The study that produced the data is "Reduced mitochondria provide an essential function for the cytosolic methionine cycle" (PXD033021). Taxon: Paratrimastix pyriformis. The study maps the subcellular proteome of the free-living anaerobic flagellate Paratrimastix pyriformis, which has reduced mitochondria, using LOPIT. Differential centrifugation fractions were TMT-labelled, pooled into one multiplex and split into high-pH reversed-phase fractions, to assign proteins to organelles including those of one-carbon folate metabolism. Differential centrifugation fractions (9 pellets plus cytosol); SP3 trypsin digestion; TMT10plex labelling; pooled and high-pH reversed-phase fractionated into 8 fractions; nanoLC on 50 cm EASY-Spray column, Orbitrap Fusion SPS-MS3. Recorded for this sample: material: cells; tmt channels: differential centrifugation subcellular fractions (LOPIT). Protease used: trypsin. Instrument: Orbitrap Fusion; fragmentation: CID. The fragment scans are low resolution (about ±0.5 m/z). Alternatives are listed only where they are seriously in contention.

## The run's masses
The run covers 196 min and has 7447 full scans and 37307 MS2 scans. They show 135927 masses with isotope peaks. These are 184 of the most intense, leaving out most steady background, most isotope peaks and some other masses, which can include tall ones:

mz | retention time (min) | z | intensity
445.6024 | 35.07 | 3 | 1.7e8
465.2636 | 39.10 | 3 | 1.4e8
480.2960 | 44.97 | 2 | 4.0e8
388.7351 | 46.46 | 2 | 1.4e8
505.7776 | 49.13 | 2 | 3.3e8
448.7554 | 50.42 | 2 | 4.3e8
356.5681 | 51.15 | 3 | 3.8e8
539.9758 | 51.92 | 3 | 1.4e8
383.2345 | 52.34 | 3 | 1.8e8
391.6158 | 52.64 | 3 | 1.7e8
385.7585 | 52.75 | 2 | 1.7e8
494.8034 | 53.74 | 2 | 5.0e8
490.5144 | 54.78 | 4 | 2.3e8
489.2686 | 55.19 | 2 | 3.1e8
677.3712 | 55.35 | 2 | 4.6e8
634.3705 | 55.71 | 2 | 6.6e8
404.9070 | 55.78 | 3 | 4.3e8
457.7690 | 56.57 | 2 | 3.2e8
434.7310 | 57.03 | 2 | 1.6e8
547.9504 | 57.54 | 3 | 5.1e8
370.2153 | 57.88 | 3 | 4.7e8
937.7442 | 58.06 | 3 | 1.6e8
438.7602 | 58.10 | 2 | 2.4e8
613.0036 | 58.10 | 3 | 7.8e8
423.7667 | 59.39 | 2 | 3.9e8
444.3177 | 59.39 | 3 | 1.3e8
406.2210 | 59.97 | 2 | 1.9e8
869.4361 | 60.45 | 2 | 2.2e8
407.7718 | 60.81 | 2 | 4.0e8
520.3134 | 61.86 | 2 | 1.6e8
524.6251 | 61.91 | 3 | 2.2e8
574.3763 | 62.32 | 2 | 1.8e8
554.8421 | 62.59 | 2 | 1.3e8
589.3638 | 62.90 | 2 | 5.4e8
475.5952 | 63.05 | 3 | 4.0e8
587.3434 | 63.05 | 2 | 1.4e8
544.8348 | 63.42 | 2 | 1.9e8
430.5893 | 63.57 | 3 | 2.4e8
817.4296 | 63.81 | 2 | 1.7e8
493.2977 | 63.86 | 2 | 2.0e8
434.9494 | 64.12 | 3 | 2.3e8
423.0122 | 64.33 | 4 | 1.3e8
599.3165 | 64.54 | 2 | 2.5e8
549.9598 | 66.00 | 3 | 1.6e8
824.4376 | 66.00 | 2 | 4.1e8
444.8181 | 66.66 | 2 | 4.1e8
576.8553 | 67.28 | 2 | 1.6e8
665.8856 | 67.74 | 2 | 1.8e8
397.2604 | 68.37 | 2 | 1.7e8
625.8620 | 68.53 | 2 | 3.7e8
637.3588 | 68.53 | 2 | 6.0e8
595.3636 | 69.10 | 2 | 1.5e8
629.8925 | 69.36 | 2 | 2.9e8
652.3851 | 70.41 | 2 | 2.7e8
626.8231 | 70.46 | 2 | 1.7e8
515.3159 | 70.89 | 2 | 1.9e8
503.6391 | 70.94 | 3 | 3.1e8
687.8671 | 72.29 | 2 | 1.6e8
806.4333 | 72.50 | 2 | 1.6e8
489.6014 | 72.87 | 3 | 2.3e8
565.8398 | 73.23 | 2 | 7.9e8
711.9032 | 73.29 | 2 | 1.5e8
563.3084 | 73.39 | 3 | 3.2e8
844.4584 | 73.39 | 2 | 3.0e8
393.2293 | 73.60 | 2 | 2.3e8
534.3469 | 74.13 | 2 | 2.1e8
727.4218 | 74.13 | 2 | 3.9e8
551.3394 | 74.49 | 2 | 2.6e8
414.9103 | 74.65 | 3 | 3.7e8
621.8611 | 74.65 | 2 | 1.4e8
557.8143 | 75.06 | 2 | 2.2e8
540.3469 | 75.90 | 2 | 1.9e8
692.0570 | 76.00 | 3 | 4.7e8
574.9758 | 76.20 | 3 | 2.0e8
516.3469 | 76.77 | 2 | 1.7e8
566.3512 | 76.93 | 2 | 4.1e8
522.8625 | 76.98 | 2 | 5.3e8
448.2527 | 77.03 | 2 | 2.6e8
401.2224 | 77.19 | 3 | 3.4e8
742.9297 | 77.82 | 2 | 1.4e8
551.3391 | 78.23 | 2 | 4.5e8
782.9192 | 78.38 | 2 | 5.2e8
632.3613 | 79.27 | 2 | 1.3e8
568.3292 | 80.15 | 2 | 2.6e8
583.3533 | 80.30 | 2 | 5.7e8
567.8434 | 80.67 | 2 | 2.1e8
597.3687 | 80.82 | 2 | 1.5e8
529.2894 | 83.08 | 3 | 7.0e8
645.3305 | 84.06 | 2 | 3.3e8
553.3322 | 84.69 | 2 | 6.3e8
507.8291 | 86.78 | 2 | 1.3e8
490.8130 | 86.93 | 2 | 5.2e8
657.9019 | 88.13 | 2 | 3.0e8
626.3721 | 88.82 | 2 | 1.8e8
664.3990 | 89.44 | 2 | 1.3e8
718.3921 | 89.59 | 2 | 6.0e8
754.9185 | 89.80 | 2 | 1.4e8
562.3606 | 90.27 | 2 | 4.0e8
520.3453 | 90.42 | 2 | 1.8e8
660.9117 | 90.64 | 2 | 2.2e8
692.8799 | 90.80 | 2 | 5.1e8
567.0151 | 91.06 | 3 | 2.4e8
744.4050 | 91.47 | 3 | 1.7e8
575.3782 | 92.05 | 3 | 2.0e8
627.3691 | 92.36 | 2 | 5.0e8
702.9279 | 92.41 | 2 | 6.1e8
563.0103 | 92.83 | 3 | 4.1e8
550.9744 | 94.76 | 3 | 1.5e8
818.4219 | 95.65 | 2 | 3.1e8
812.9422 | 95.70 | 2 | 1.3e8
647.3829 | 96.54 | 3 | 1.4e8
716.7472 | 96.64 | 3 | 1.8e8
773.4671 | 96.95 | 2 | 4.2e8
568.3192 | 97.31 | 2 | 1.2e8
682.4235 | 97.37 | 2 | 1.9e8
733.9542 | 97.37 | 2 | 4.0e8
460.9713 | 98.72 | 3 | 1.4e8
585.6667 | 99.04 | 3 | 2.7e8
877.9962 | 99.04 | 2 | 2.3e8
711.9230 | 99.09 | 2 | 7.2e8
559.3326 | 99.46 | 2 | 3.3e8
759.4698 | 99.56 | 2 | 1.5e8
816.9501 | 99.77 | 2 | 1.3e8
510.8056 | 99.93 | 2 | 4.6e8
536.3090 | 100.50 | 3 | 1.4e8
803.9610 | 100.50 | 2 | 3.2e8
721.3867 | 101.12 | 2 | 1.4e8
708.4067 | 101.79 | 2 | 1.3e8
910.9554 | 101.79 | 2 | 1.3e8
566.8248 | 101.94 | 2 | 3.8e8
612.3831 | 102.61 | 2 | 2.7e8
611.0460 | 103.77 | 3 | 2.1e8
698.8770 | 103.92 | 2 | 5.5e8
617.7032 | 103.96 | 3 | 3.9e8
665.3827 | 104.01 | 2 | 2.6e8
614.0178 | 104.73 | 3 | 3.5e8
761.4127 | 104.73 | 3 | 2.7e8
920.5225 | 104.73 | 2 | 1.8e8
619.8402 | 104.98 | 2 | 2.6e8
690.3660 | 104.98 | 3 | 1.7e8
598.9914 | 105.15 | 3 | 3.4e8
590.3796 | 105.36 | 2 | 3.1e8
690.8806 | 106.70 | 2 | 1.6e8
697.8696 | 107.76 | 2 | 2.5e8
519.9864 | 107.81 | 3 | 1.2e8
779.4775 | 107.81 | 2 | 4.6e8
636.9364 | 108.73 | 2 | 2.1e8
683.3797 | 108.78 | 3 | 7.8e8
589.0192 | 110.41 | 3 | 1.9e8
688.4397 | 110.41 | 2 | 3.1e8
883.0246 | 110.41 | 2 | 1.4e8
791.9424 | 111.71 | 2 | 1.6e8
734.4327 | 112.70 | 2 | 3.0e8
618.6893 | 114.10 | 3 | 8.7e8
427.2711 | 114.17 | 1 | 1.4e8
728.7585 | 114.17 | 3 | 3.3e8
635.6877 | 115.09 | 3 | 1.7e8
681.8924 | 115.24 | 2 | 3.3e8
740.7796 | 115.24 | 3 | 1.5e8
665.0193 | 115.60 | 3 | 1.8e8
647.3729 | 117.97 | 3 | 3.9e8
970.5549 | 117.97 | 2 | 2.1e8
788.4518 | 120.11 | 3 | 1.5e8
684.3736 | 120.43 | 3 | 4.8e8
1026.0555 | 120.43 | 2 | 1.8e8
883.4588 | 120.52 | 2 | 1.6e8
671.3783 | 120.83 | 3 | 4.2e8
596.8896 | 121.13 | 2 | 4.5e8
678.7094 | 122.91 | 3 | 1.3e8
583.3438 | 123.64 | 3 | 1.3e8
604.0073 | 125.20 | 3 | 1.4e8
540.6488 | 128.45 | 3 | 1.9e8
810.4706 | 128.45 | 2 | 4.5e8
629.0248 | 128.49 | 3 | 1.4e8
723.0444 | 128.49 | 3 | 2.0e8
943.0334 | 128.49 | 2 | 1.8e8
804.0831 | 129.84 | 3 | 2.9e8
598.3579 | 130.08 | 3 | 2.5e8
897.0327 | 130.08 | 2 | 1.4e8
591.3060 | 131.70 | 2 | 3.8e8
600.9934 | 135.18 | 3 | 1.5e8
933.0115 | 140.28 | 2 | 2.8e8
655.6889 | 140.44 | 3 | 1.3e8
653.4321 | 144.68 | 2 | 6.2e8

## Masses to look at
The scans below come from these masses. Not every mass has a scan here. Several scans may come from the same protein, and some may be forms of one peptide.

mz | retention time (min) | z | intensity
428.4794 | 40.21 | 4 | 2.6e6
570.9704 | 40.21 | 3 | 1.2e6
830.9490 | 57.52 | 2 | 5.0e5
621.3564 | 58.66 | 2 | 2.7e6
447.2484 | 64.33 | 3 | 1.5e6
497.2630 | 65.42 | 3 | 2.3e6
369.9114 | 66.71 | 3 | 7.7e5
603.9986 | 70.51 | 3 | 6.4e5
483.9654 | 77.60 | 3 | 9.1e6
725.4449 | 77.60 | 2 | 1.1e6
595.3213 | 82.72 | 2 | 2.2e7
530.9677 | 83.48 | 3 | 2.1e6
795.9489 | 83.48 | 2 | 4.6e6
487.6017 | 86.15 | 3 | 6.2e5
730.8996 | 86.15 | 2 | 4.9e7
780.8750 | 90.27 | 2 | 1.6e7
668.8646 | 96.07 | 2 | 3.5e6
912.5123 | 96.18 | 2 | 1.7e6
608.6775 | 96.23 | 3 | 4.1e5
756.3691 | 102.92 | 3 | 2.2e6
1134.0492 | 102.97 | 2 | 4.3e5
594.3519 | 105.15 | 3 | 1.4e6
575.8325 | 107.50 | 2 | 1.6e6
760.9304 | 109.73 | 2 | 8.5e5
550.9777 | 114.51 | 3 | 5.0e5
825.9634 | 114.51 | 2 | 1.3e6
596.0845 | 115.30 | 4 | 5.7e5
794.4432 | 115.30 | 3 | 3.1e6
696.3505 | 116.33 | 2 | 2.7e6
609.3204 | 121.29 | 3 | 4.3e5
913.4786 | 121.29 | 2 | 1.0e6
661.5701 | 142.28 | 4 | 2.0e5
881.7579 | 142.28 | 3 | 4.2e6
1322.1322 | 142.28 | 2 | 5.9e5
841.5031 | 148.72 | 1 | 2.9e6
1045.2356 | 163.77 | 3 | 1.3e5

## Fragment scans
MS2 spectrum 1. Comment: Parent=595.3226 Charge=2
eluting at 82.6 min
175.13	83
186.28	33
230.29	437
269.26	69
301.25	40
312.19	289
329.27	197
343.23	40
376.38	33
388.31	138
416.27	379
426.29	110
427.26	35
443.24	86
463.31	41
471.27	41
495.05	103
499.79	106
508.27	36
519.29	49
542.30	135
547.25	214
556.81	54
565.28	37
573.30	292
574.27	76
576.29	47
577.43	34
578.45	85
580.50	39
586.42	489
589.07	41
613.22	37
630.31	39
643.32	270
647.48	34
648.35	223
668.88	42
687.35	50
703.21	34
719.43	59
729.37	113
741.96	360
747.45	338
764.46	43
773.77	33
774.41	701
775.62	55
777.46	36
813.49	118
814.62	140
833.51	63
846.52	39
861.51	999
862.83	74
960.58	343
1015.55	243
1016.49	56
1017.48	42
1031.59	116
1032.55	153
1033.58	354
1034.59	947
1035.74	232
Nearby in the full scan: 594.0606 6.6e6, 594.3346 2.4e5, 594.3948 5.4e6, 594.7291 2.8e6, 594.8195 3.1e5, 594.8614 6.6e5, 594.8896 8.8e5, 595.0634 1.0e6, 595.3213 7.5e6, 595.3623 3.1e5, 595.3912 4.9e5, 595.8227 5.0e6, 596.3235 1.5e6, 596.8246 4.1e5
Proposed sequence: (+229.16)-WMTVNPGR (99%)
Fragment ions:
m/z 175.13: y1
m/z 329.27: y3
m/z 443.24: y4
m/z 542.30: y5
m/z 643.32: y6
m/z 774.41: y7
m/z 416.27: b1
m/z 547.25: b2
m/z 648.35: b3
m/z 747.45: b4
m/z 861.51: b5
m/z 1015.55: b7
m/z 312.19: y3-NH3
m/z 426.29: y4-NH3
m/z 630.31: b3-H2O
m/z 729.37: b4-H2O
m/z 388.31: a1
m/z 519.29: a2
m/z 719.43: a4
m/z 833.51: a5
m/z 586.42: parent-H2O^2+
m/z 427.26: y4-NH3 13C
m/z 1016.49: b7 13C

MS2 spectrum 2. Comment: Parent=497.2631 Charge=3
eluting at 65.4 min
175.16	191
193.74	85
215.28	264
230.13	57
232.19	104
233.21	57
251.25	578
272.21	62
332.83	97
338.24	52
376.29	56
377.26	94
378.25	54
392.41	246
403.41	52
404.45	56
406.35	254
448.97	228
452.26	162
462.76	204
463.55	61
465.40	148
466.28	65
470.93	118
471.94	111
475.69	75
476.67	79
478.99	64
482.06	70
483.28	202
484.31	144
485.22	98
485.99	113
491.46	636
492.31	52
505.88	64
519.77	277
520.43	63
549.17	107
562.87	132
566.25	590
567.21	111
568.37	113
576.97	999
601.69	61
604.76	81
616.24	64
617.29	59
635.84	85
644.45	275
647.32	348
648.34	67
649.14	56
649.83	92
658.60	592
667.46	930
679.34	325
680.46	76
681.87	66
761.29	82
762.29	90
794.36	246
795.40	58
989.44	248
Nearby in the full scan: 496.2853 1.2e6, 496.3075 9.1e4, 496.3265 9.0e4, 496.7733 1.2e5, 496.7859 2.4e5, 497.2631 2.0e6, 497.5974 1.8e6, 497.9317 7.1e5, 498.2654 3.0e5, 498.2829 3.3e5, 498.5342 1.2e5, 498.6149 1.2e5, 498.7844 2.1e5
Proposed sequence: (+229.16)-RDYFINNYR (99%)
Fragment ions:
m/z 175.16: y1
m/z 338.24: y2
m/z 452.26: y3
m/z 566.25: y4
m/z 679.34: y5
m/z 989.44: y7
m/z 193.74: b1^2+
m/z 251.25: b2^2+
m/z 332.83: b3^2+
m/z 406.35: b4^2+
m/z 462.76: b5^2+
m/z 519.77: b6^2+
m/z 576.97: b7^2+
m/z 658.60: b8^2+
m/z 483.28: b2-H2O
m/z 647.32: b3-NH3
m/z 794.36: b4-NH3
m/z 491.46: parent-H2O^3+
m/z 567.21: y4 13C
m/z 648.34: b3-NH3 13C
m/z 680.46: y5 13C
m/z 795.40: b4-NH3 13C

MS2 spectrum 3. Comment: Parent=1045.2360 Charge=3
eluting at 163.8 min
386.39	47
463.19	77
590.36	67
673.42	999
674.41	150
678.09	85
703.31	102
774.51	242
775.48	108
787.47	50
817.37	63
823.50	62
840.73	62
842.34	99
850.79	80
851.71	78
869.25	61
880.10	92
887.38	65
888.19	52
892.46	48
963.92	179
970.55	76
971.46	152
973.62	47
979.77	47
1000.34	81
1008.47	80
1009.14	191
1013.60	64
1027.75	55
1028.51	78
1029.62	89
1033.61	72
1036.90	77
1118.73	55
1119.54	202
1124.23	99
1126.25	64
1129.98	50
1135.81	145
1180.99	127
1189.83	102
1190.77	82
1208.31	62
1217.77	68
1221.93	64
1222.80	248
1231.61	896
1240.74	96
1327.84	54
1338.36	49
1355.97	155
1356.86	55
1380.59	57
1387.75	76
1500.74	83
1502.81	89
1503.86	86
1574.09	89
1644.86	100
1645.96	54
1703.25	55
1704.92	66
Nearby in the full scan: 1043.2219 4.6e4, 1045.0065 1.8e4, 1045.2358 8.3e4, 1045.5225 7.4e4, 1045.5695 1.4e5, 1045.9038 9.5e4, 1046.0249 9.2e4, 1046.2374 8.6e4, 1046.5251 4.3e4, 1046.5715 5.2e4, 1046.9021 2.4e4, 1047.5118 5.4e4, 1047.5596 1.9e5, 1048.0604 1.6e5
Proposed sequence: (+229.16)-QLSGLNWNNVFAAGGSVAAC(+57.02)LTPLSK(+229.16) (90%)
Fragment ions:
m/z 463.19: y2
m/z 673.42: y4
m/z 774.51: y5
m/z 1118.73: y8
m/z 1189.83: y9
m/z 1028.51: b7
m/z 1355.97: b10
m/z 1502.81: b11
m/z 1574.09: b12
m/z 1644.86: b13
m/z 880.10: b15^2+
m/z 1008.47: b18^2+
m/z 1124.23: b20^2+
m/z 1180.99: b21^2+
m/z 1231.61: b22^2+
m/z 1029.62: y7-H2O
m/z 963.92: b17-H2O^2+
m/z 842.34: b6 or b14-H2O^2+
m/z 674.41: y4 13C
m/z 775.48: y5 13C
m/z 1190.77: y9 13C
m/z 1356.86: b10 13C
m/z 1503.86: b11 13C
m/z 1645.96: b13 13C

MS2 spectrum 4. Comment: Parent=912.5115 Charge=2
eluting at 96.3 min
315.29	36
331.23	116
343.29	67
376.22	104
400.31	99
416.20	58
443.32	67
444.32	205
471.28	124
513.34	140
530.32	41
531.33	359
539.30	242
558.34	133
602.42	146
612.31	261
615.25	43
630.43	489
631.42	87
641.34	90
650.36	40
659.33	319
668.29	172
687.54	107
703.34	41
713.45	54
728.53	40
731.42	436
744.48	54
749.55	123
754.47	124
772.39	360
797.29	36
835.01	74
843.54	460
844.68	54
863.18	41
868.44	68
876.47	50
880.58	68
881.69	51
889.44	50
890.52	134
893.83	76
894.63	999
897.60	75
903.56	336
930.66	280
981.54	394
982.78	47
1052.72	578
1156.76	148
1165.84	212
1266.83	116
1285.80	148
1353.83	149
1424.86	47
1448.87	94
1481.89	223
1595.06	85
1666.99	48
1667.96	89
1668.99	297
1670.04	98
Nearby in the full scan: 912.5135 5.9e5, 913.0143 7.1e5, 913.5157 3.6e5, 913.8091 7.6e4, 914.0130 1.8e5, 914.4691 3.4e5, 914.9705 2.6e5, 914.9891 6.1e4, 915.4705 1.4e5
Proposed sequence: (+229.16)-LGASTIASPEEYK(+229.16) (99%)
Fragment ions:
m/z 376.22: y1
m/z 539.30: y2
m/z 668.29: y3
m/z 797.29: y4
m/z 894.63: y5
m/z 981.54: y6
m/z 1052.72: y7
m/z 1165.84: y8
m/z 1266.83: y9
m/z 1353.83: y10
m/z 1424.86: y11
m/z 1481.89: y12
m/z 343.29: b1
m/z 400.31: b2
m/z 471.28: b3
m/z 558.34: b4
m/z 659.33: b5
m/z 772.39: b6
m/z 843.54: b7
m/z 930.66: b8
m/z 1156.76: b10
m/z 1285.80: b11
m/z 1448.87: b12
m/z 650.36: y3-H2O
m/z 876.47: y5-H2O
m/z 641.34: b5-H2O
m/z 754.47: b6-H2O
m/z 315.29: a1
m/z 443.32: a3
m/z 530.32: a4
m/z 744.48: a6
m/z 903.56: parent-H2O^2+
m/z 844.68: b7 13C

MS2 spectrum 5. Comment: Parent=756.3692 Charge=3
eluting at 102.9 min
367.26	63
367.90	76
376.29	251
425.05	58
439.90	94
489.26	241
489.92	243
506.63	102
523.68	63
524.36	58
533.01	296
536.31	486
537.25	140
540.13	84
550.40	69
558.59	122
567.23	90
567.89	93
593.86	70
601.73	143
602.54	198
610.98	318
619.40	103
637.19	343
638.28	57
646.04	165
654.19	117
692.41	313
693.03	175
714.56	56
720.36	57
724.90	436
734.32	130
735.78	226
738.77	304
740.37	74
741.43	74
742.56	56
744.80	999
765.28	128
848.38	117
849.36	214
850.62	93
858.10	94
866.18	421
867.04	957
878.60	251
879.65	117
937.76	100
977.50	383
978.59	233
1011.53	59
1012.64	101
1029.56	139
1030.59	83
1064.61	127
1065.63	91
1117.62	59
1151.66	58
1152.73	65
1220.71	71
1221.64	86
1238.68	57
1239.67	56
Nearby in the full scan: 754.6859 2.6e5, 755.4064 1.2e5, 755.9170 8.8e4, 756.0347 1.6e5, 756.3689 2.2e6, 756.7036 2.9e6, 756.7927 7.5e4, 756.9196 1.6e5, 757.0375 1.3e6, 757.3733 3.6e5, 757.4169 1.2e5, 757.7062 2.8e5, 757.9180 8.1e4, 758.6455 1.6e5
Proposed sequence: (+229.16)-TDGDFLVSSSYDNTC(+57.02)K(+229.16) (99%)
Fragment ions:
m/z 376.29: y1
m/z 536.31: y2
m/z 637.19: y3
m/z 1029.56: y6
m/z 602.54: y8^2+
m/z 646.04: y9^2+
m/z 765.28: b5
m/z 878.60: b6
m/z 439.90: b6^2+
m/z 977.50: b7
m/z 1064.61: b8
m/z 533.01: b8^2+
m/z 1151.66: b9
m/z 1238.68: b10
m/z 619.40: y3-H2O
m/z 734.32: y4-NH3
m/z 848.38: y5-H2O
m/z 849.36: y5-NH3
m/z 1011.53: y6-H2O
m/z 523.68: b8-H2O^2+
m/z 1220.71: b10-H2O
m/z 610.98: b10-H2O^2+
m/z 692.41: b11-H2O^2+
m/z 866.18: y5 or b14^2+
m/z 537.25: y2 13C
m/z 638.28: y3 13C
m/z 879.65: b6 13C
m/z 978.59: b7 13C
m/z 1030.59: y6 13C
m/z 1065.63: b8 13C

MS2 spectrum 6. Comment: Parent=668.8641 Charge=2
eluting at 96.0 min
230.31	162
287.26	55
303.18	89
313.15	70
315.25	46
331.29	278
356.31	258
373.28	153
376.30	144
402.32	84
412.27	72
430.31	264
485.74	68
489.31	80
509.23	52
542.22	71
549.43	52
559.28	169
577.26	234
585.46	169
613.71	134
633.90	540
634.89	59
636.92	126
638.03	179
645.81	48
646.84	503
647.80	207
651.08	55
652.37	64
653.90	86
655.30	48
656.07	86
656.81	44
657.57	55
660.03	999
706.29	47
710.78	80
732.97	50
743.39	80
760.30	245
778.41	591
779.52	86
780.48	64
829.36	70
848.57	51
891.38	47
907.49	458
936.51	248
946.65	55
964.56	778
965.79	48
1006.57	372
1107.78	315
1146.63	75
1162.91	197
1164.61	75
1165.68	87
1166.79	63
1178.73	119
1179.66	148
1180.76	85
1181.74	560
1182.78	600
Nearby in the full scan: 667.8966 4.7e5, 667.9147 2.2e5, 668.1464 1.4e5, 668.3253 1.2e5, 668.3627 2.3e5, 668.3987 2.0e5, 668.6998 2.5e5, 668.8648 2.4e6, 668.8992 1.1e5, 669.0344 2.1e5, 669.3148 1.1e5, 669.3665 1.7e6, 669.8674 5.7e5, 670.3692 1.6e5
Proposed sequence: (+229.16)-TVFSNWPTR (99%)
Fragment ions:
m/z 373.28: y3
m/z 559.28: y4
m/z 760.30: y6
m/z 907.49: y7
m/z 1006.57: y8
m/z 331.29: b1
m/z 430.31: b2
m/z 577.26: b3
m/z 778.41: b5
m/z 964.56: b6
m/z 356.31: y3-NH3
m/z 542.22: y4-NH3
m/z 655.30: y5-H2O
m/z 743.39: y6-NH3
m/z 412.27: b2-H2O
m/z 946.65: b6-H2O
m/z 303.18: a1
m/z 402.32: a2
m/z 549.43: a3
m/z 936.51: a6
m/z 660.03: parent-H2O^2+
m/z 779.52: b5 13C

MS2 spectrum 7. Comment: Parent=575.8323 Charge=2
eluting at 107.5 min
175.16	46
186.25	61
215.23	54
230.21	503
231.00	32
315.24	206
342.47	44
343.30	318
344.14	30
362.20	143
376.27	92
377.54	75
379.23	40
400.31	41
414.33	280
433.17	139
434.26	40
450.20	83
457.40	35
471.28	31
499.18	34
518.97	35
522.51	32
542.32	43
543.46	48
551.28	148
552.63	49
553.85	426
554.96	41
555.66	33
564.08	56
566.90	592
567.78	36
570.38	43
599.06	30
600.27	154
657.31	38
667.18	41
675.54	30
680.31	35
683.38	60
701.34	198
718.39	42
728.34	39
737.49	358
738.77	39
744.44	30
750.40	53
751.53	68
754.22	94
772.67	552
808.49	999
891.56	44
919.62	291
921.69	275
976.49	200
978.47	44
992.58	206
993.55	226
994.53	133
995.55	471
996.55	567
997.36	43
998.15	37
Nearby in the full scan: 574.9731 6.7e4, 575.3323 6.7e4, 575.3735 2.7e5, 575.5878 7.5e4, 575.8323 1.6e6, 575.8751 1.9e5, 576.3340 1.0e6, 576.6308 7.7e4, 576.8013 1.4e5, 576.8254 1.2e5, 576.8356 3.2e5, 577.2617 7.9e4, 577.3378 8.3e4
Proposed sequence: (+229.16)-IAWTAFGR (99%)
Fragment ions:
m/z 175.16: y1
m/z 379.23: y3
m/z 450.20: y4
m/z 551.28: y5
m/z 737.49: y6
m/z 808.49: y7
m/z 343.30: b1
m/z 414.33: b2
m/z 600.27: b3
m/z 701.34: b4
m/z 772.67: b5
m/z 919.62: b6
m/z 976.49: b7
m/z 215.23: y2-NH3
m/z 362.20: y3-NH3
m/z 433.17: y4-NH3
m/z 683.38: b4-H2O
m/z 315.24: a1
m/z 891.56: a6
m/z 566.90: parent-H2O^2+
m/z 434.26: y4-NH3 13C

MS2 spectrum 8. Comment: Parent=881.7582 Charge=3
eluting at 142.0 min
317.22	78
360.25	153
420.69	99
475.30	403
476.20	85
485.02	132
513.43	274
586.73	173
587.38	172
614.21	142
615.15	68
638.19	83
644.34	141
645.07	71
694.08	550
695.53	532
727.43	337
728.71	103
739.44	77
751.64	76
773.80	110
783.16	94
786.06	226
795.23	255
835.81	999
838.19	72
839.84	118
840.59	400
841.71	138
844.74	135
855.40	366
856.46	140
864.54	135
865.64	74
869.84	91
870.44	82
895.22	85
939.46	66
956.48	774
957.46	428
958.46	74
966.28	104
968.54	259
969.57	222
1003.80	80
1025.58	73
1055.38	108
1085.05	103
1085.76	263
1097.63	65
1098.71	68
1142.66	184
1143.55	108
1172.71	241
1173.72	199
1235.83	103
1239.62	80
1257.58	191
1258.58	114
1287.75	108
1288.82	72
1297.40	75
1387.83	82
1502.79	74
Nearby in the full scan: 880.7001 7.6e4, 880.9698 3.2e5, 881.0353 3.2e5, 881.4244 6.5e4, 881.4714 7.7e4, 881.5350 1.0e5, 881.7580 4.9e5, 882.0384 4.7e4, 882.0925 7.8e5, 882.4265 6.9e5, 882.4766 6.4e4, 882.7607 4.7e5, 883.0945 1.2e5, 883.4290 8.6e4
Proposed sequence: (+229.16)-SPAEILQGFDVDSVTC(+57.02)GYDGQR (99%)
Fragment ions:
m/z 360.25: y3
m/z 475.30: y4
m/z 695.53: y6
m/z 855.40: y7
m/z 956.48: y8
m/z 1055.38: y9
m/z 1257.58: y11
m/z 317.22: b1
m/z 727.43: b5
m/z 840.59: b6
m/z 968.54: b7
m/z 485.02: b7^2+
m/z 1025.58: b8
m/z 513.43: b8^2+
m/z 1172.71: b9
m/z 1287.75: b10
m/z 694.08: b11^2+
m/z 751.64: b12^2+
m/z 795.23: b13^2+
m/z 844.74: b14^2+
m/z 895.22: b15^2+
m/z 1003.80: b17^2+
m/z 1085.05: b18^2+
m/z 939.46: y8-NH3
m/z 1239.62: y11-H2O
m/z 786.06: b13-H2O^2+
m/z 835.81: b14-H2O^2+
m/z 966.28: b16-H2O^2+
m/z 1142.66: b19^2+ or y10
m/z 476.20: y4 13C
m/z 841.71: b6 13C
m/z 856.46: y7 13C
m/z 957.46: y8 13C
m/z 1173.72: b9 13C
m/z 1258.58: y11 13C
m/z 1288.82: b10 13C

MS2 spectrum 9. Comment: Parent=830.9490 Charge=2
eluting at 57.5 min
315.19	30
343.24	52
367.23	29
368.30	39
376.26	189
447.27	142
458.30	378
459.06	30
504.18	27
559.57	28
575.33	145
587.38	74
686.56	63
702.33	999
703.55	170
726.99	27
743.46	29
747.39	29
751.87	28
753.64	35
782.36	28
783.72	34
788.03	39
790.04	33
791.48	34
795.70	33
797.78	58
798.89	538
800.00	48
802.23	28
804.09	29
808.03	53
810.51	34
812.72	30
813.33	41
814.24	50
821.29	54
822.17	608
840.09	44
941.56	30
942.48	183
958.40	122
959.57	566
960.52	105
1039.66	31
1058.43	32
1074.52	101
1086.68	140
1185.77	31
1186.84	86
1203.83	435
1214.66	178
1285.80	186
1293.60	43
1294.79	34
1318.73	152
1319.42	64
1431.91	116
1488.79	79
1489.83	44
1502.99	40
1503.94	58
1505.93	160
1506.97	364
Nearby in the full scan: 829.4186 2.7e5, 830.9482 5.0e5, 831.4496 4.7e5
Proposed sequence: (+229.16)-LDEDQQQQAK(+229.16) (99%)
Fragment ions:
m/z 376.26: y1
m/z 447.27: y2
m/z 575.33: y3
m/z 959.57: y6
m/z 1074.52: y7
m/z 1203.83: y8
m/z 1318.73: y9
m/z 343.24: b1
m/z 458.30: b2
m/z 587.38: b3
m/z 702.33: b4
m/z 958.40: b6
m/z 1086.68: b7
m/z 1214.66: b8
m/z 1285.80: b9
m/z 686.56: y4-NH3
m/z 942.48: y6-NH3
m/z 1185.77: y8-H2O
m/z 813.33: b5-NH3
m/z 315.19: a1
m/z 822.17: parent-H2O^2+
m/z 960.52: y6 13C

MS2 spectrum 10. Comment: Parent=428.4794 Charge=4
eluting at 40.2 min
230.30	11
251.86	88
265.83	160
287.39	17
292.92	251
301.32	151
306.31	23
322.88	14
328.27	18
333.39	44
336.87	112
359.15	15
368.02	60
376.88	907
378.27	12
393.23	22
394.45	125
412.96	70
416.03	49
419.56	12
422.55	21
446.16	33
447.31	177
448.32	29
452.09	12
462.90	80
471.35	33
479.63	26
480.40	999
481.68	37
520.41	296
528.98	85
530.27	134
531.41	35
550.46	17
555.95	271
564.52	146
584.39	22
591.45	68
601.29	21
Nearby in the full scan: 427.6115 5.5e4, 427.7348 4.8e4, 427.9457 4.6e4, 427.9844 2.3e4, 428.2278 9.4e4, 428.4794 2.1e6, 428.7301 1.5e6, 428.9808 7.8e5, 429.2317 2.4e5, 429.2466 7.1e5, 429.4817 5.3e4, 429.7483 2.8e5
Proposed sequence: (+229.16)-YHAADGDPAHAK(+229.16) (99%)
Fragment ions:
m/z 447.31: y2
m/z 584.39: y3
m/z 292.92: y3^2+
m/z 376.88: y5^2+
m/z 462.90: y7^2+
m/z 520.41: y8^2+
m/z 555.95: y9^2+
m/z 591.45: y10^2+
m/z 393.23: b1
m/z 530.27: b2
m/z 265.83: b2^2+
m/z 601.29: b3
m/z 301.32: b3^2+
m/z 336.87: b4^2+
m/z 394.45: b5^2+
m/z 480.40: b7^2+
m/z 528.98: b8^2+
m/z 564.52: b9^2+
m/z 448.32: y2 13C
m/z 531.41: b2 13C

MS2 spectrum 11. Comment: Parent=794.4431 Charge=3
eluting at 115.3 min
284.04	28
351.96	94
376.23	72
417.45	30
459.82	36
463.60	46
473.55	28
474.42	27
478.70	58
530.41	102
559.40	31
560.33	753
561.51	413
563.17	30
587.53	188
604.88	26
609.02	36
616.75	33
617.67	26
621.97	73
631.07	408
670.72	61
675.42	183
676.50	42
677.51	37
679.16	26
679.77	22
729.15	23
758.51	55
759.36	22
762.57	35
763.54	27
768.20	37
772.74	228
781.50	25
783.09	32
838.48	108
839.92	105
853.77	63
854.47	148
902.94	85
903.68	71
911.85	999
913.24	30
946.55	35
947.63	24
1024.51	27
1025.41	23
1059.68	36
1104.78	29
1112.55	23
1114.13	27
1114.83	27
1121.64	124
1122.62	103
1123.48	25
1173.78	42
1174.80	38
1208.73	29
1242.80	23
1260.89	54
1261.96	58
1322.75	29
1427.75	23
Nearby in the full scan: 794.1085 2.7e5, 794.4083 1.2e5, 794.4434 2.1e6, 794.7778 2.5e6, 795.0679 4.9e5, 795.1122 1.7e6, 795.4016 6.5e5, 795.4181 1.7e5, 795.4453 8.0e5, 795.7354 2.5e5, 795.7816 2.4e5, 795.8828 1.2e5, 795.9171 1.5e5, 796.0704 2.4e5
Proposed sequence: (+229.16)-K(+229.16)DMILNSPWYDPSK(+229.16) (99%)
Fragment ions:
m/z 376.23: y1
m/z 560.33: y3
m/z 675.42: y4
m/z 838.48: y5
m/z 1024.51: y6
m/z 1121.64: y7
m/z 1208.73: y8
m/z 604.88: y8^2+
m/z 1322.75: y9
m/z 351.96: b2^2+
m/z 417.45: b3^2+
m/z 946.55: b4
m/z 1059.68: b5
m/z 530.41: b5^2+
m/z 1173.78: b6
m/z 1260.89: b7
m/z 631.07: b7^2+
m/z 772.74: b9^2+
m/z 911.85: b11^2+
m/z 1242.80: b7-H2O
m/z 559.40: a1
m/z 587.53: b1 or b6^2+
m/z 902.94: b11-H2O^2+ or b11-NH3^2+
m/z 676.50: y4 13C
m/z 947.63: b4 13C
m/z 1122.62: y7 13C
m/z 1174.80: b6 13C

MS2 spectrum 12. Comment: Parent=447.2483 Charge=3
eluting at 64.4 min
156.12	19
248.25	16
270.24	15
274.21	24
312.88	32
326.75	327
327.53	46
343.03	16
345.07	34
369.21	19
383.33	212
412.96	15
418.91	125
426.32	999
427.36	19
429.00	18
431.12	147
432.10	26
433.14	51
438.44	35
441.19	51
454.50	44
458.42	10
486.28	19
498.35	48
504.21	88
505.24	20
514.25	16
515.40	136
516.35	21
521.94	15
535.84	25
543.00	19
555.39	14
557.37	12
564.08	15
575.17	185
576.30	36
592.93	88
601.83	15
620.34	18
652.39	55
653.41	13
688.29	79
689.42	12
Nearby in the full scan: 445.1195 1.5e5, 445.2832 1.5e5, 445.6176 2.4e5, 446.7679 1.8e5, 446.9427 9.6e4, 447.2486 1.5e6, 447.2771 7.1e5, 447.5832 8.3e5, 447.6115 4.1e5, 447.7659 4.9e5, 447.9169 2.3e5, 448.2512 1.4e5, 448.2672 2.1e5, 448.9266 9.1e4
Proposed sequence: (+229.16)-TALHIAAYGGH (99%)
Fragment ions:
m/z 433.14: y4
m/z 504.21: y5
m/z 575.17: y6
m/z 688.29: y7
m/z 515.40: b3
m/z 652.39: b4
m/z 326.75: b4^2+
m/z 383.33: b5^2+
m/z 418.91: b6^2+
m/z 454.50: b7^2+
m/z 535.84: b8^2+
m/z 592.93: b10^2+
m/z 516.35: b3 13C
m/z 576.30: y6 13C
m/z 653.41: b4 13C
m/z 689.42: y7 13C

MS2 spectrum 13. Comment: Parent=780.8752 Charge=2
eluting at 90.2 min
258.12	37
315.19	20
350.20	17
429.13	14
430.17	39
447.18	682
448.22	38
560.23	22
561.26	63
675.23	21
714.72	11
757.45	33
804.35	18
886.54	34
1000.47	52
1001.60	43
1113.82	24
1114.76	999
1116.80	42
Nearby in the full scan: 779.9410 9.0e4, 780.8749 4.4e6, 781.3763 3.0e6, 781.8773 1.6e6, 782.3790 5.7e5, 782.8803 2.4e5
Proposed sequence: unknown

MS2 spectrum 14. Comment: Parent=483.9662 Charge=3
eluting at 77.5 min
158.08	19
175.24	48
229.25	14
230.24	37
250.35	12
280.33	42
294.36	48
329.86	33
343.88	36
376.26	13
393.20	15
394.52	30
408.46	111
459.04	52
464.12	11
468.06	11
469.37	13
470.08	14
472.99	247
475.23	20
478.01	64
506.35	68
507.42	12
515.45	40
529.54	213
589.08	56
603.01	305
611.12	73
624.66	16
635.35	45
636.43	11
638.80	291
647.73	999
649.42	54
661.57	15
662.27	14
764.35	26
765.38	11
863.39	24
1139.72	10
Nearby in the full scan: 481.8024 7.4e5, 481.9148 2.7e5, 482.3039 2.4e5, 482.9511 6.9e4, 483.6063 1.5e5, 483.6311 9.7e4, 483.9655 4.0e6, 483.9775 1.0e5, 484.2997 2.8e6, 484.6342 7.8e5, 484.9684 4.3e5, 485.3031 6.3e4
Proposed sequence: (+229.16)-K(+229.16)VEEIFAR (99%)
Fragment ions:
m/z 175.24: y1
m/z 393.20: y3
m/z 506.35: y4
m/z 635.35: y5
m/z 764.35: y6
m/z 863.39: y7
m/z 294.36: b1^2+
m/z 343.88: b2^2+
m/z 408.46: b3^2+
m/z 472.99: b4^2+
m/z 529.54: b5^2+
m/z 603.01: b6^2+
m/z 638.80: b7^2+
m/z 478.01: parent-H2O^3+
m/z 507.42: y4 13C
m/z 636.43: y5 13C
m/z 765.38: y6 13C

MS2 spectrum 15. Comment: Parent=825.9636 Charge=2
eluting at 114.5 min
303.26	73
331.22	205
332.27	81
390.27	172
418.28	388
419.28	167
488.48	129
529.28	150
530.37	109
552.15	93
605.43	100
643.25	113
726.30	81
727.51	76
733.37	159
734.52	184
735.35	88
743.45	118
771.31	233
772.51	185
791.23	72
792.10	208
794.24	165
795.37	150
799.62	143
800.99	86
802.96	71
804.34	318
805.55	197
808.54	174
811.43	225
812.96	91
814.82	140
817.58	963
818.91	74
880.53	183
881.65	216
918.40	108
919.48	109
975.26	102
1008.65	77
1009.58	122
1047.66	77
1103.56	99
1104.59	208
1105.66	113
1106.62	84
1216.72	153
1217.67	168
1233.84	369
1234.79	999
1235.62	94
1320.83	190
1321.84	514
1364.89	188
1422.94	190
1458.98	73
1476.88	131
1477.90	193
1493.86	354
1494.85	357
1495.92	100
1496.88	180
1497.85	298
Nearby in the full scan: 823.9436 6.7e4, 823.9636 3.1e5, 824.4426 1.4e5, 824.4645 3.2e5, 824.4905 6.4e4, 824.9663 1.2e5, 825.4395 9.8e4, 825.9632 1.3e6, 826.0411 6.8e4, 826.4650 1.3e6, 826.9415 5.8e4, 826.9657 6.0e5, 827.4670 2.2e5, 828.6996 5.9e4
Proposed sequence: (+229.16)-TSPQQFGAGIFLR (99%)
Fragment ions:
m/z 605.43: y5
m/z 733.37: y7
m/z 880.53: y8
m/z 1008.65: y9
m/z 1233.84: y11
m/z 1320.83: y12
m/z 331.22: b1
m/z 418.28: b2
m/z 643.25: b4
m/z 771.31: b5
m/z 918.40: b6
m/z 1103.56: b9
m/z 1216.72: b10
m/z 1476.88: b12
m/z 1458.98: b12-H2O
m/z 303.26: a1
m/z 390.27: a2
m/z 743.45: a5

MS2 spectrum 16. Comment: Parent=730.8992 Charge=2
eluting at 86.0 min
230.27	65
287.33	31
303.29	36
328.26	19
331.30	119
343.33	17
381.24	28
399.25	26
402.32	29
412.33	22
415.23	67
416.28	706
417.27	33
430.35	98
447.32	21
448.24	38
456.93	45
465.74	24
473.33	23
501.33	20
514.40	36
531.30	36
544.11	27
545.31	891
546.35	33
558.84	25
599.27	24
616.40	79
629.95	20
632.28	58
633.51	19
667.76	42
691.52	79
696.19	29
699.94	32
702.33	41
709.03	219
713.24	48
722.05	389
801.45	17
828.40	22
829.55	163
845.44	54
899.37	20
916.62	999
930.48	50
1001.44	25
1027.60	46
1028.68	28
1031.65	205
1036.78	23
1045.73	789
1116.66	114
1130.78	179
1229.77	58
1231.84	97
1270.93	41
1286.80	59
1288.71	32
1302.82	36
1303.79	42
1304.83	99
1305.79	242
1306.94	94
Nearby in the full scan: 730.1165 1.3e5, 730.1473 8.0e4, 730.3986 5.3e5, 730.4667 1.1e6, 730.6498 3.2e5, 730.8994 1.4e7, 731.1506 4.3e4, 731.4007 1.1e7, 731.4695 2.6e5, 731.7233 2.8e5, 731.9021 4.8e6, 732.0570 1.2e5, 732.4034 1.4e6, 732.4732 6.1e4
Proposed sequence: (+229.16)-TVDANVTDALGR (99%)
Fragment ions:
m/z 416.28: y4
m/z 531.30: y5
m/z 632.28: y6
m/z 845.44: y8
m/z 916.62: y9
m/z 1031.65: y10
m/z 1130.78: y11
m/z 331.30: b1
m/z 430.35: b2
m/z 545.31: b3
m/z 616.40: b4
m/z 829.55: b6
m/z 930.48: b7
m/z 1045.73: b8
m/z 1116.66: b9
m/z 1229.77: b10
m/z 1286.80: b11
m/z 328.26: y3-NH3
m/z 399.25: y4-NH3
m/z 514.40: y5-NH3
m/z 828.40: y8-NH3
m/z 412.33: b2-H2O
m/z 1027.60: b8-H2O
m/z 303.29: a1
m/z 402.32: a2
m/z 722.05: parent-H2O^2+
m/z 417.27: y4 13C
m/z 546.35: b3 13C

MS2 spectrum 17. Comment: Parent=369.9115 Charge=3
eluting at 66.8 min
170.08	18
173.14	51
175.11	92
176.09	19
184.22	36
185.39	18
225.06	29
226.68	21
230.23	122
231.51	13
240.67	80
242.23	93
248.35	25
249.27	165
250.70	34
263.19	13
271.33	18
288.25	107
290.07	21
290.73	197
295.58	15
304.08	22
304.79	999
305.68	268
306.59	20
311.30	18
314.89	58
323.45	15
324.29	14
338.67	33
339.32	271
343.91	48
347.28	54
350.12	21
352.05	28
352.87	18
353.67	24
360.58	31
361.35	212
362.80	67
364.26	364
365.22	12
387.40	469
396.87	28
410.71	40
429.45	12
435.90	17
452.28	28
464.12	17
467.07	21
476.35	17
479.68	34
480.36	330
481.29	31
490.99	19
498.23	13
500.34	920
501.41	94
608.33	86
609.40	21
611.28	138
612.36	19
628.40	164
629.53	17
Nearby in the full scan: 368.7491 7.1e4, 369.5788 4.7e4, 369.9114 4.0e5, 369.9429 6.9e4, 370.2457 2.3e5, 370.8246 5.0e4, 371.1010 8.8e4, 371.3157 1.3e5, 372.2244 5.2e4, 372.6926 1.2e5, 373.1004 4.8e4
Proposed sequence: (+229.16)-HIQIVLR (99%)
Fragment ions:
m/z 175.11: y1
m/z 288.25: y2
m/z 387.40: y3
m/z 500.34: y4
m/z 250.70: y4^2+
m/z 628.40: y5
m/z 314.89: y5^2+
m/z 480.36: b2
m/z 240.67: b2^2+
m/z 608.33: b3
m/z 304.79: b3^2+
m/z 361.35: b4^2+
m/z 410.71: b5^2+
m/z 339.32: a1
m/z 452.28: a2
m/z 364.26: parent-H2O^3+
m/z 481.29: b2 13C
m/z 501.41: y4 13C
m/z 609.40: b3 13C
m/z 629.53: y5 13C

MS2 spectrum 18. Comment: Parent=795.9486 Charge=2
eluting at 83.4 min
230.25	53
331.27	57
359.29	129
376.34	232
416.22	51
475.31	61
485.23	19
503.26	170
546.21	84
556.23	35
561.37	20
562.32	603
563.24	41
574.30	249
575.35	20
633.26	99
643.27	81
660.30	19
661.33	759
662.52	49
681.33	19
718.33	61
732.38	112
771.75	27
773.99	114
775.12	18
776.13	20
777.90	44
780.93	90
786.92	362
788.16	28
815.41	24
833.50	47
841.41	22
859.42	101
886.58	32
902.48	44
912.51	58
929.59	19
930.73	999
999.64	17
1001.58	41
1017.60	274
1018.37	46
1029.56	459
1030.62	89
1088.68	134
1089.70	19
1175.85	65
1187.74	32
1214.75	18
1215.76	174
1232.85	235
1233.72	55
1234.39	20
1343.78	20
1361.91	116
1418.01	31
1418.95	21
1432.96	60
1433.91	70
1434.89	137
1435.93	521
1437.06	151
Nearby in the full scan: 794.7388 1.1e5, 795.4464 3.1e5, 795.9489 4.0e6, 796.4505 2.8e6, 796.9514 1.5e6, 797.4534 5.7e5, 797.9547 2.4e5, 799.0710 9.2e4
Proposed sequence: (+229.16)-EGSASPTAVWK(+229.16) (99%)
Fragment ions:
m/z 376.34: y1
m/z 562.32: y2
m/z 732.38: y4
m/z 833.50: y5
m/z 930.73: y6
m/z 1017.60: y7
m/z 1088.68: y8
m/z 1232.85: y10
m/z 416.22: b2
m/z 503.26: b3
m/z 574.30: b4
m/z 661.33: b5
m/z 859.42: b7
m/z 1029.56: b9
m/z 999.64: y7-H2O
m/z 1214.75: y10-H2O
m/z 485.23: b3-H2O
m/z 556.23: b4-H2O
m/z 643.27: b5-H2O
m/z 841.41: b7-H2O
m/z 331.27: a1
m/z 475.31: a3
m/z 546.21: a4
m/z 633.26: a5
m/z 902.48: a8
m/z 1001.58: a9
m/z 1187.74: a10
m/z 359.29: b1 or y1-NH3
m/z 1215.76: b10 or y10-NH3
m/z 786.92: parent-H2O^2+
m/z 563.24: y2 13C
m/z 575.35: b4 13C
m/z 662.52: b5 13C
m/z 1030.62: b9 13C
m/z 1089.70: y8 13C
m/z 1233.72: y10 13C

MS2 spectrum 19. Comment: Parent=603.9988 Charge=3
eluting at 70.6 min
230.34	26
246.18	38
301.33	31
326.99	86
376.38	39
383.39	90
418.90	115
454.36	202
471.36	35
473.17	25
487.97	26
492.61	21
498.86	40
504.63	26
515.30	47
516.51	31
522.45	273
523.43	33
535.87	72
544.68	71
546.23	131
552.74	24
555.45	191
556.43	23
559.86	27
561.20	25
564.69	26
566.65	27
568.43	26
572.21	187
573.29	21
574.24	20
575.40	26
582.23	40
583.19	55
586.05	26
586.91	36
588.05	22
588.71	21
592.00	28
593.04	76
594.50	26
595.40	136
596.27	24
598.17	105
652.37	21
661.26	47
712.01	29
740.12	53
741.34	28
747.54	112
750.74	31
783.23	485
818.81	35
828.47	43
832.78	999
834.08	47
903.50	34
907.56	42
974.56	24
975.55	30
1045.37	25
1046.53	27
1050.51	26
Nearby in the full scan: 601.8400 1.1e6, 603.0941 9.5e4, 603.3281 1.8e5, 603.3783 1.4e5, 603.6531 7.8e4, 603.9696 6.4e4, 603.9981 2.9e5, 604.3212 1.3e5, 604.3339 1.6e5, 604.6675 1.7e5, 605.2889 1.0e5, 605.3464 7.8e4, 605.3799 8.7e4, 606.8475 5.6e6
Against scan 12, this peptide measures about 470.25 Da heavier. Recurring here: that scan's b3, b4, b4^2+, b5^2+, b6^2+, b7^2+ and b8^2+. Moved by the same mass: that scan's y4 to 903.50 (y9 here), y5 to 974.56 (y10 here), y6 to 1045.37 (y11 here).
Proposed sequence: (+229.16)-TALHIAAYGGHTAAVQ (99%)
Fragment ions:
m/z 246.18: y2
m/z 903.50: y9
m/z 974.56: y10
m/z 1045.37: y11
m/z 515.30: b3
m/z 652.37: b4
m/z 326.99: b4^2+
m/z 383.39: b5^2+
m/z 418.90: b6^2+
m/z 907.56: b7
m/z 454.36: b7^2+
m/z 535.87: b8^2+
m/z 712.01: b12^2+
m/z 783.23: b14^2+
m/z 522.45: b14^3+
m/z 832.78: b15^2+
m/z 555.45: b9-H2O^2+ or b15^3+
m/z 747.54: b13^2+ or b5-H2O
m/z 598.17: parent-H2O^3+

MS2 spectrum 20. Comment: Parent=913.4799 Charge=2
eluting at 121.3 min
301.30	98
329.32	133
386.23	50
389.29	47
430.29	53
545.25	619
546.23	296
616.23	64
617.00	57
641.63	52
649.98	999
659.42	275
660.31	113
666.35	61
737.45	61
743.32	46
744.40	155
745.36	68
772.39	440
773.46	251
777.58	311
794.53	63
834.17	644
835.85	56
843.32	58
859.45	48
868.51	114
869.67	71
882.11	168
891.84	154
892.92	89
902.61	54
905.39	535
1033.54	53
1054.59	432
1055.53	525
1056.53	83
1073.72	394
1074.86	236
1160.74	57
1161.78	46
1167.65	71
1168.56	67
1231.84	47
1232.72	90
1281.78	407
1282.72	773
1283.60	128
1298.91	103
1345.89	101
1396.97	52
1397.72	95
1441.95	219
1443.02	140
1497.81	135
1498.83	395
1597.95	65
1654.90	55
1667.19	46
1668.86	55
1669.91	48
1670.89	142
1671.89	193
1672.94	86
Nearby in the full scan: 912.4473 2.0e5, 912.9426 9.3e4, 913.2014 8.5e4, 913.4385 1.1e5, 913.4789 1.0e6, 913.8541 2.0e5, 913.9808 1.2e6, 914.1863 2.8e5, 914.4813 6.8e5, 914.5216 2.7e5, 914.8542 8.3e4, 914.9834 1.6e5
Proposed sequence: (+229.16)-VTDNLPYQALC(+57.02)FR (99%)
Fragment ions:
m/z 666.35: y5
m/z 794.53: y6
m/z 1054.59: y8
m/z 1167.65: y9
m/z 1281.78: y10
m/z 641.63: y10^2+
m/z 1497.81: y12
m/z 329.32: b1
m/z 430.29: b2
m/z 545.25: b3
m/z 659.42: b4
m/z 772.39: b5
m/z 1160.74: b8
m/z 1231.84: b9
m/z 301.30: a1
m/z 905.39: parent-NH3^2+
m/z 546.23: b3 13C
m/z 660.31: b4 13C
m/z 773.46: b5 13C
m/z 1161.78: b8 13C

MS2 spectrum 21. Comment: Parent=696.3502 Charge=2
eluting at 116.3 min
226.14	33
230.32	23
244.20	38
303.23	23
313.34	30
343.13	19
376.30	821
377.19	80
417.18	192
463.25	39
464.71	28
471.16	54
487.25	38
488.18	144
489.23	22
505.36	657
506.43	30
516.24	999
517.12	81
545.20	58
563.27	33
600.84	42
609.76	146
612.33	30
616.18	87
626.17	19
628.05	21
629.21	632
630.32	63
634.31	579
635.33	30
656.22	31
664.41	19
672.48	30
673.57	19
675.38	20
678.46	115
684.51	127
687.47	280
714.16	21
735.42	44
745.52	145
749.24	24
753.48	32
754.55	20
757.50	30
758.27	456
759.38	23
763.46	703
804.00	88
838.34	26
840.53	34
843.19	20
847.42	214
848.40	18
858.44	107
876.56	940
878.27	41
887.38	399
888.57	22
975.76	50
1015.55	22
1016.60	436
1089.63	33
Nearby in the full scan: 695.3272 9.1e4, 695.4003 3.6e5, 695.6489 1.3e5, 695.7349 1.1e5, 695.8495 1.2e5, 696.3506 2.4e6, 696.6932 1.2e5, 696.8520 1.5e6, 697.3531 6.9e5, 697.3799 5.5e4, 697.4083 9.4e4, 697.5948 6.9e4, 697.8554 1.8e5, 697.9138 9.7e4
Proposed sequence: (+42.01)-MENVLEEEK(+229.16) (99%)
Fragment ions:
m/z 376.30: y1
m/z 505.36: y2
m/z 634.31: y3
m/z 763.46: y4
m/z 876.56: y5
m/z 1089.63: y7
m/z 609.76: y8^2+
m/z 303.23: b2
m/z 417.18: b3
m/z 516.24: b4
m/z 629.21: b5
m/z 758.27: b6
m/z 887.38: b7
m/z 1016.60: b8
m/z 487.25: y2-H2O
m/z 858.44: y5-H2O
m/z 612.33: b5-NH3
m/z 687.47: parent-H2O^2+
m/z 377.19: y1 13C
m/z 506.43: y2 13C
m/z 517.12: b4 13C
m/z 630.32: b5 13C
m/z 635.33: y3 13C
m/z 759.38: b6 13C
m/z 888.57: b7 13C

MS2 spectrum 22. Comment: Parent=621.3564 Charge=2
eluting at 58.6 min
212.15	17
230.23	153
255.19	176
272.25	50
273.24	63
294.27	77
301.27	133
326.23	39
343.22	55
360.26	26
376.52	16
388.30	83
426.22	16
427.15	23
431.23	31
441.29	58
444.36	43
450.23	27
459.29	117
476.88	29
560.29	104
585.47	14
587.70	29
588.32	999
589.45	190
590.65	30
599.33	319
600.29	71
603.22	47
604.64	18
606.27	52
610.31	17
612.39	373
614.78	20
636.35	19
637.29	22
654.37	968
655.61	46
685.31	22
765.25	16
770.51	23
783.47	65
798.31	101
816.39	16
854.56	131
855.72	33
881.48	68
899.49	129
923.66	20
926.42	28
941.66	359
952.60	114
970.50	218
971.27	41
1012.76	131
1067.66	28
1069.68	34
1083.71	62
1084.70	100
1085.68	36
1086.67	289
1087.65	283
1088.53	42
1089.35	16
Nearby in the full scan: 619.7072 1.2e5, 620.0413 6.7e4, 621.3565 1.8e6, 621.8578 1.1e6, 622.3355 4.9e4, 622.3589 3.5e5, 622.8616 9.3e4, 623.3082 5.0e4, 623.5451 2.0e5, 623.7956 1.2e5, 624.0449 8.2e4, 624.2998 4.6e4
Proposed sequence: (+229.16)-ASAEPLTAPR (99%)
Fragment ions:
m/z 272.25: y2
m/z 343.22: y3
m/z 444.36: y4
m/z 654.37: y6
m/z 783.47: y7
m/z 854.56: y8
m/z 941.66: y9
m/z 301.27: b1
m/z 388.30: b2
m/z 459.29: b3
m/z 588.32: b4
m/z 685.31: b5
m/z 899.49: b7
m/z 970.50: b8
m/z 1067.66: b9
m/z 255.19: y2-NH3
m/z 326.23: y3-NH3
m/z 427.15: y4-NH3
m/z 636.35: y6-H2O
m/z 637.29: y6-NH3
m/z 441.29: b3-H2O
m/z 881.48: b7-H2O
m/z 952.60: b8-H2O
m/z 273.24: a1
m/z 360.26: a2
m/z 431.23: a3
m/z 560.29: a4
m/z 770.51: a6
m/z 612.39: parent-H2O^2+
m/z 589.45: b4 13C
m/z 855.72: y8 13C

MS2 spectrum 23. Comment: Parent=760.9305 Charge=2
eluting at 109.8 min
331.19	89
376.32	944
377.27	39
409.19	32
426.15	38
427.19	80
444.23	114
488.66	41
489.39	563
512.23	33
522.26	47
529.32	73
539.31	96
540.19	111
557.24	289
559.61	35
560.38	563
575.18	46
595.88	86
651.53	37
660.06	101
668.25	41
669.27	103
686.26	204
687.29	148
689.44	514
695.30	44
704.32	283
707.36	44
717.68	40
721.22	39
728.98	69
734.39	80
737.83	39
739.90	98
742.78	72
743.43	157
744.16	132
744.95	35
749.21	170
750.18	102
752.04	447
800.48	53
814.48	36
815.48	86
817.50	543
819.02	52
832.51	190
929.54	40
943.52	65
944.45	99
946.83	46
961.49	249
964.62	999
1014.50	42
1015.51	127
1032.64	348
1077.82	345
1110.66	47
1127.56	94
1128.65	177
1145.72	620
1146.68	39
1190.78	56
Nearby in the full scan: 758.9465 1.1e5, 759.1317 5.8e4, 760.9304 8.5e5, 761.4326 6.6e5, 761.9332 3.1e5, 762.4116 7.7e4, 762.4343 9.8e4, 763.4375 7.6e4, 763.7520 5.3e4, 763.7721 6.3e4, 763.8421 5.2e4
Proposed sequence: SNELLFQEALK(+229.16) (99%)
Fragment ions:
m/z 376.32: y1
m/z 489.39: y2
m/z 560.38: y3
m/z 689.44: y4
m/z 817.50: y5
m/z 409.19: y5^2+
m/z 964.62: y6
m/z 1077.82: y7
m/z 1190.78: y8
m/z 595.88: y8^2+
m/z 717.68: y10^2+
m/z 331.19: b3
m/z 444.23: b4
m/z 557.24: b5
m/z 704.32: b6
m/z 832.51: b7
m/z 961.49: b8
m/z 1032.64: b9
m/z 1145.72: b10
m/z 800.48: y5-NH3
m/z 426.15: b4-H2O
m/z 427.19: b4-NH3
m/z 814.48: b7-H2O
m/z 815.48: b7-NH3
m/z 943.52: b8-H2O
m/z 944.45: b8-NH3
m/z 1014.50: b9-H2O
m/z 1015.51: b9-NH3
m/z 1127.56: b10-H2O
m/z 1128.65: b10-NH3
m/z 529.32: a5
m/z 539.31: b5-H2O or y7^2+
m/z 752.04: parent-H2O^2+
m/z 377.27: y1 13C
m/z 1146.68: b10 13C

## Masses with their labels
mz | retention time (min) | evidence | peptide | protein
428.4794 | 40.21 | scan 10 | (+229.16)-YHAADGDPAHAK(+229.16) | Carboxylesterase family protein (A0ABQ8U7Z7)
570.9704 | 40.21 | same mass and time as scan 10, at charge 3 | (+229.16)-YHAADGDPAHAK(+229.16) | Carboxylesterase family protein (A0ABQ8U7Z7)
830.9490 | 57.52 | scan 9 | (+229.16)-LDEDQQQQAK(+229.16) | U3 small nucleolar RNA-associated protein 18 (A0ABQ8UPA9)
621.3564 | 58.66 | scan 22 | (+229.16)-ASAEPLTAPR | U3 small nucleolar RNA-associated protein 18 (A0ABQ8UPA9)
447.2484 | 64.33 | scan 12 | (+229.16)-TALHIAAYGGH | Ankyrin repeat protein (A0ABQ8U654)
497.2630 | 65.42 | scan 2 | (+229.16)-RDYFINNYR | Ankyrin repeat protein (A0ABQ8U654)
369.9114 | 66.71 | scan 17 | (+229.16)-HIQIVLR | Ankyrin repeat protein (A0ABQ8U654)
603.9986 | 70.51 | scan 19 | (+229.16)-TALHIAAYGGHTAAVQ | Ankyrin repeat protein (A0ABQ8U654)
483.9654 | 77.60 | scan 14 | (+229.16)-K(+229.16)VEEIFAR | Ankyrin repeat protein (A0ABQ8U654)
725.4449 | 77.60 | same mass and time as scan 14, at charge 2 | (+229.16)-K(+229.16)VEEIFAR | Ankyrin repeat protein (A0ABQ8U654)
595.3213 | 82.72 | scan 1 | (+229.16)-WMTVNPGR | Ankyrin repeat protein (A0ABQ8U654)
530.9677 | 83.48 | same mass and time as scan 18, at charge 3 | (+229.16)-EGSASPTAVWK(+229.16) | Ankyrin repeat protein (A0ABQ8U654)
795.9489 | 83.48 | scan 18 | (+229.16)-EGSASPTAVWK(+229.16) | Ankyrin repeat protein (A0ABQ8U654)
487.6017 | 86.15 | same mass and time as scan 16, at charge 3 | (+229.16)-TVDANVTDALGR | Ankyrin repeat protein (A0ABQ8U654)
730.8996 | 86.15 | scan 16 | (+229.16)-TVDANVTDALGR | Ankyrin repeat protein (A0ABQ8U654)
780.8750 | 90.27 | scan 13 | no label | -
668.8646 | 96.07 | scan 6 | (+229.16)-TVFSNWPTR | U3 small nucleolar RNA-associated protein 18 (A0ABQ8UPA9)
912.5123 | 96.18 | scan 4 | (+229.16)-LGASTIASPEEYK(+229.16) | Ankyrin repeat protein (A0ABQ8U654)
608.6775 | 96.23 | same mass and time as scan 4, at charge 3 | (+229.16)-LGASTIASPEEYK(+229.16) | Ankyrin repeat protein (A0ABQ8U654)
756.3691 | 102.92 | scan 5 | (+229.16)-TDGDFLVSSSYDNTC(+57.02)K(+229.16) | U4/U6 small nuclear ribonucleoprotein Prp4 (A0ABQ8U0H8)
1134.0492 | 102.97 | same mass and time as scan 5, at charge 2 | (+229.16)-TDGDFLVSSSYDNTC(+57.02)K(+229.16) | U4/U6 small nuclear ribonucleoprotein Prp4 (A0ABQ8U0H8)
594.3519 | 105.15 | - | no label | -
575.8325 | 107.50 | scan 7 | (+229.16)-IAWTAFGR | U3 small nucleolar RNA-associated protein 18 (A0ABQ8UPA9)
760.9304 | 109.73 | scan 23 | SNELLFQEALK(+229.16) | Ankyrin repeat protein (A0ABQ8U654)
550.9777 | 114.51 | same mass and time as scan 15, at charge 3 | (+229.16)-TSPQQFGAGIFLR | Carboxylesterase family protein (A0ABQ8U7Z7)
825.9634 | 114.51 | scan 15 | (+229.16)-TSPQQFGAGIFLR | Carboxylesterase family protein (A0ABQ8U7Z7)
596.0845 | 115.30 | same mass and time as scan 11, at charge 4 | (+229.16)-K(+229.16)DMILNSPWYDPSK(+229.16) | Ankyrin repeat protein (A0ABQ8U654)
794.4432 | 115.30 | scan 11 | (+229.16)-K(+229.16)DMILNSPWYDPSK(+229.16) | Ankyrin repeat protein (A0ABQ8U654)
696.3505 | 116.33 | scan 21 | (+42.01)-MENVLEEEK(+229.16) | U3 small nucleolar RNA-associated protein 18 (A0ABQ8UPA9)
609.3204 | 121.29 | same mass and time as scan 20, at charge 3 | (+229.16)-VTDNLPYQALC(+57.02)FR | Ankyrin repeat protein (A0ABQ8U654)
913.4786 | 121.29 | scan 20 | (+229.16)-VTDNLPYQALC(+57.02)FR | Ankyrin repeat protein (A0ABQ8U654)
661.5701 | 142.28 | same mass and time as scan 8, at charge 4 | (+229.16)-SPAEILQGFDVDSVTC(+57.02)GYDGQR | Ankyrin repeat protein (A0ABQ8U654)
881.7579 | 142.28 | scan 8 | (+229.16)-SPAEILQGFDVDSVTC(+57.02)GYDGQR | Ankyrin repeat protein (A0ABQ8U654)
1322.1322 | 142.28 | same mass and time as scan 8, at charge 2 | (+229.16)-SPAEILQGFDVDSVTC(+57.02)GYDGQR | Ankyrin repeat protein (A0ABQ8U654)
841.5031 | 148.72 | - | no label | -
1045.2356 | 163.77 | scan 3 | (+229.16)-QLSGLNWNNVFAAGGSVAAC(+57.02)LTPLSK(+229.16) | Ankyrin repeat protein (A0ABQ8U654)

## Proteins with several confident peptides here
- Scans 1, 2, 3, 4, 8, 11, 12, 14, 16, 17, 18, 19, 20 and 23: 14 peptides of Ankyrin repeat protein (PAPYR_10338, A0ABQ8U654). These scans cover residues 74-84, 88-100, 110-135, 143-151, 170-190, 205-211, 215-236, 390-403, 448-455, 502-529 and 754-764 of its 2194 residues.
- Scans 6, 7, 9, 21 and 22: 5 peptides of U3 small nucleolar RNA-associated protein 18 (PAPYR_4973, A0ABQ8UPA9). These scans cover residues 1-9, 105-114, 154-163, 283-290 and 474-482 of its 521 residues.
- Scans 10 and 15: 2 peptides of Carboxylesterase family protein (PAPYR_9605, A0ABQ8U7Z7). These scans cover residues 155-166 and 637-649 of its 709 residues.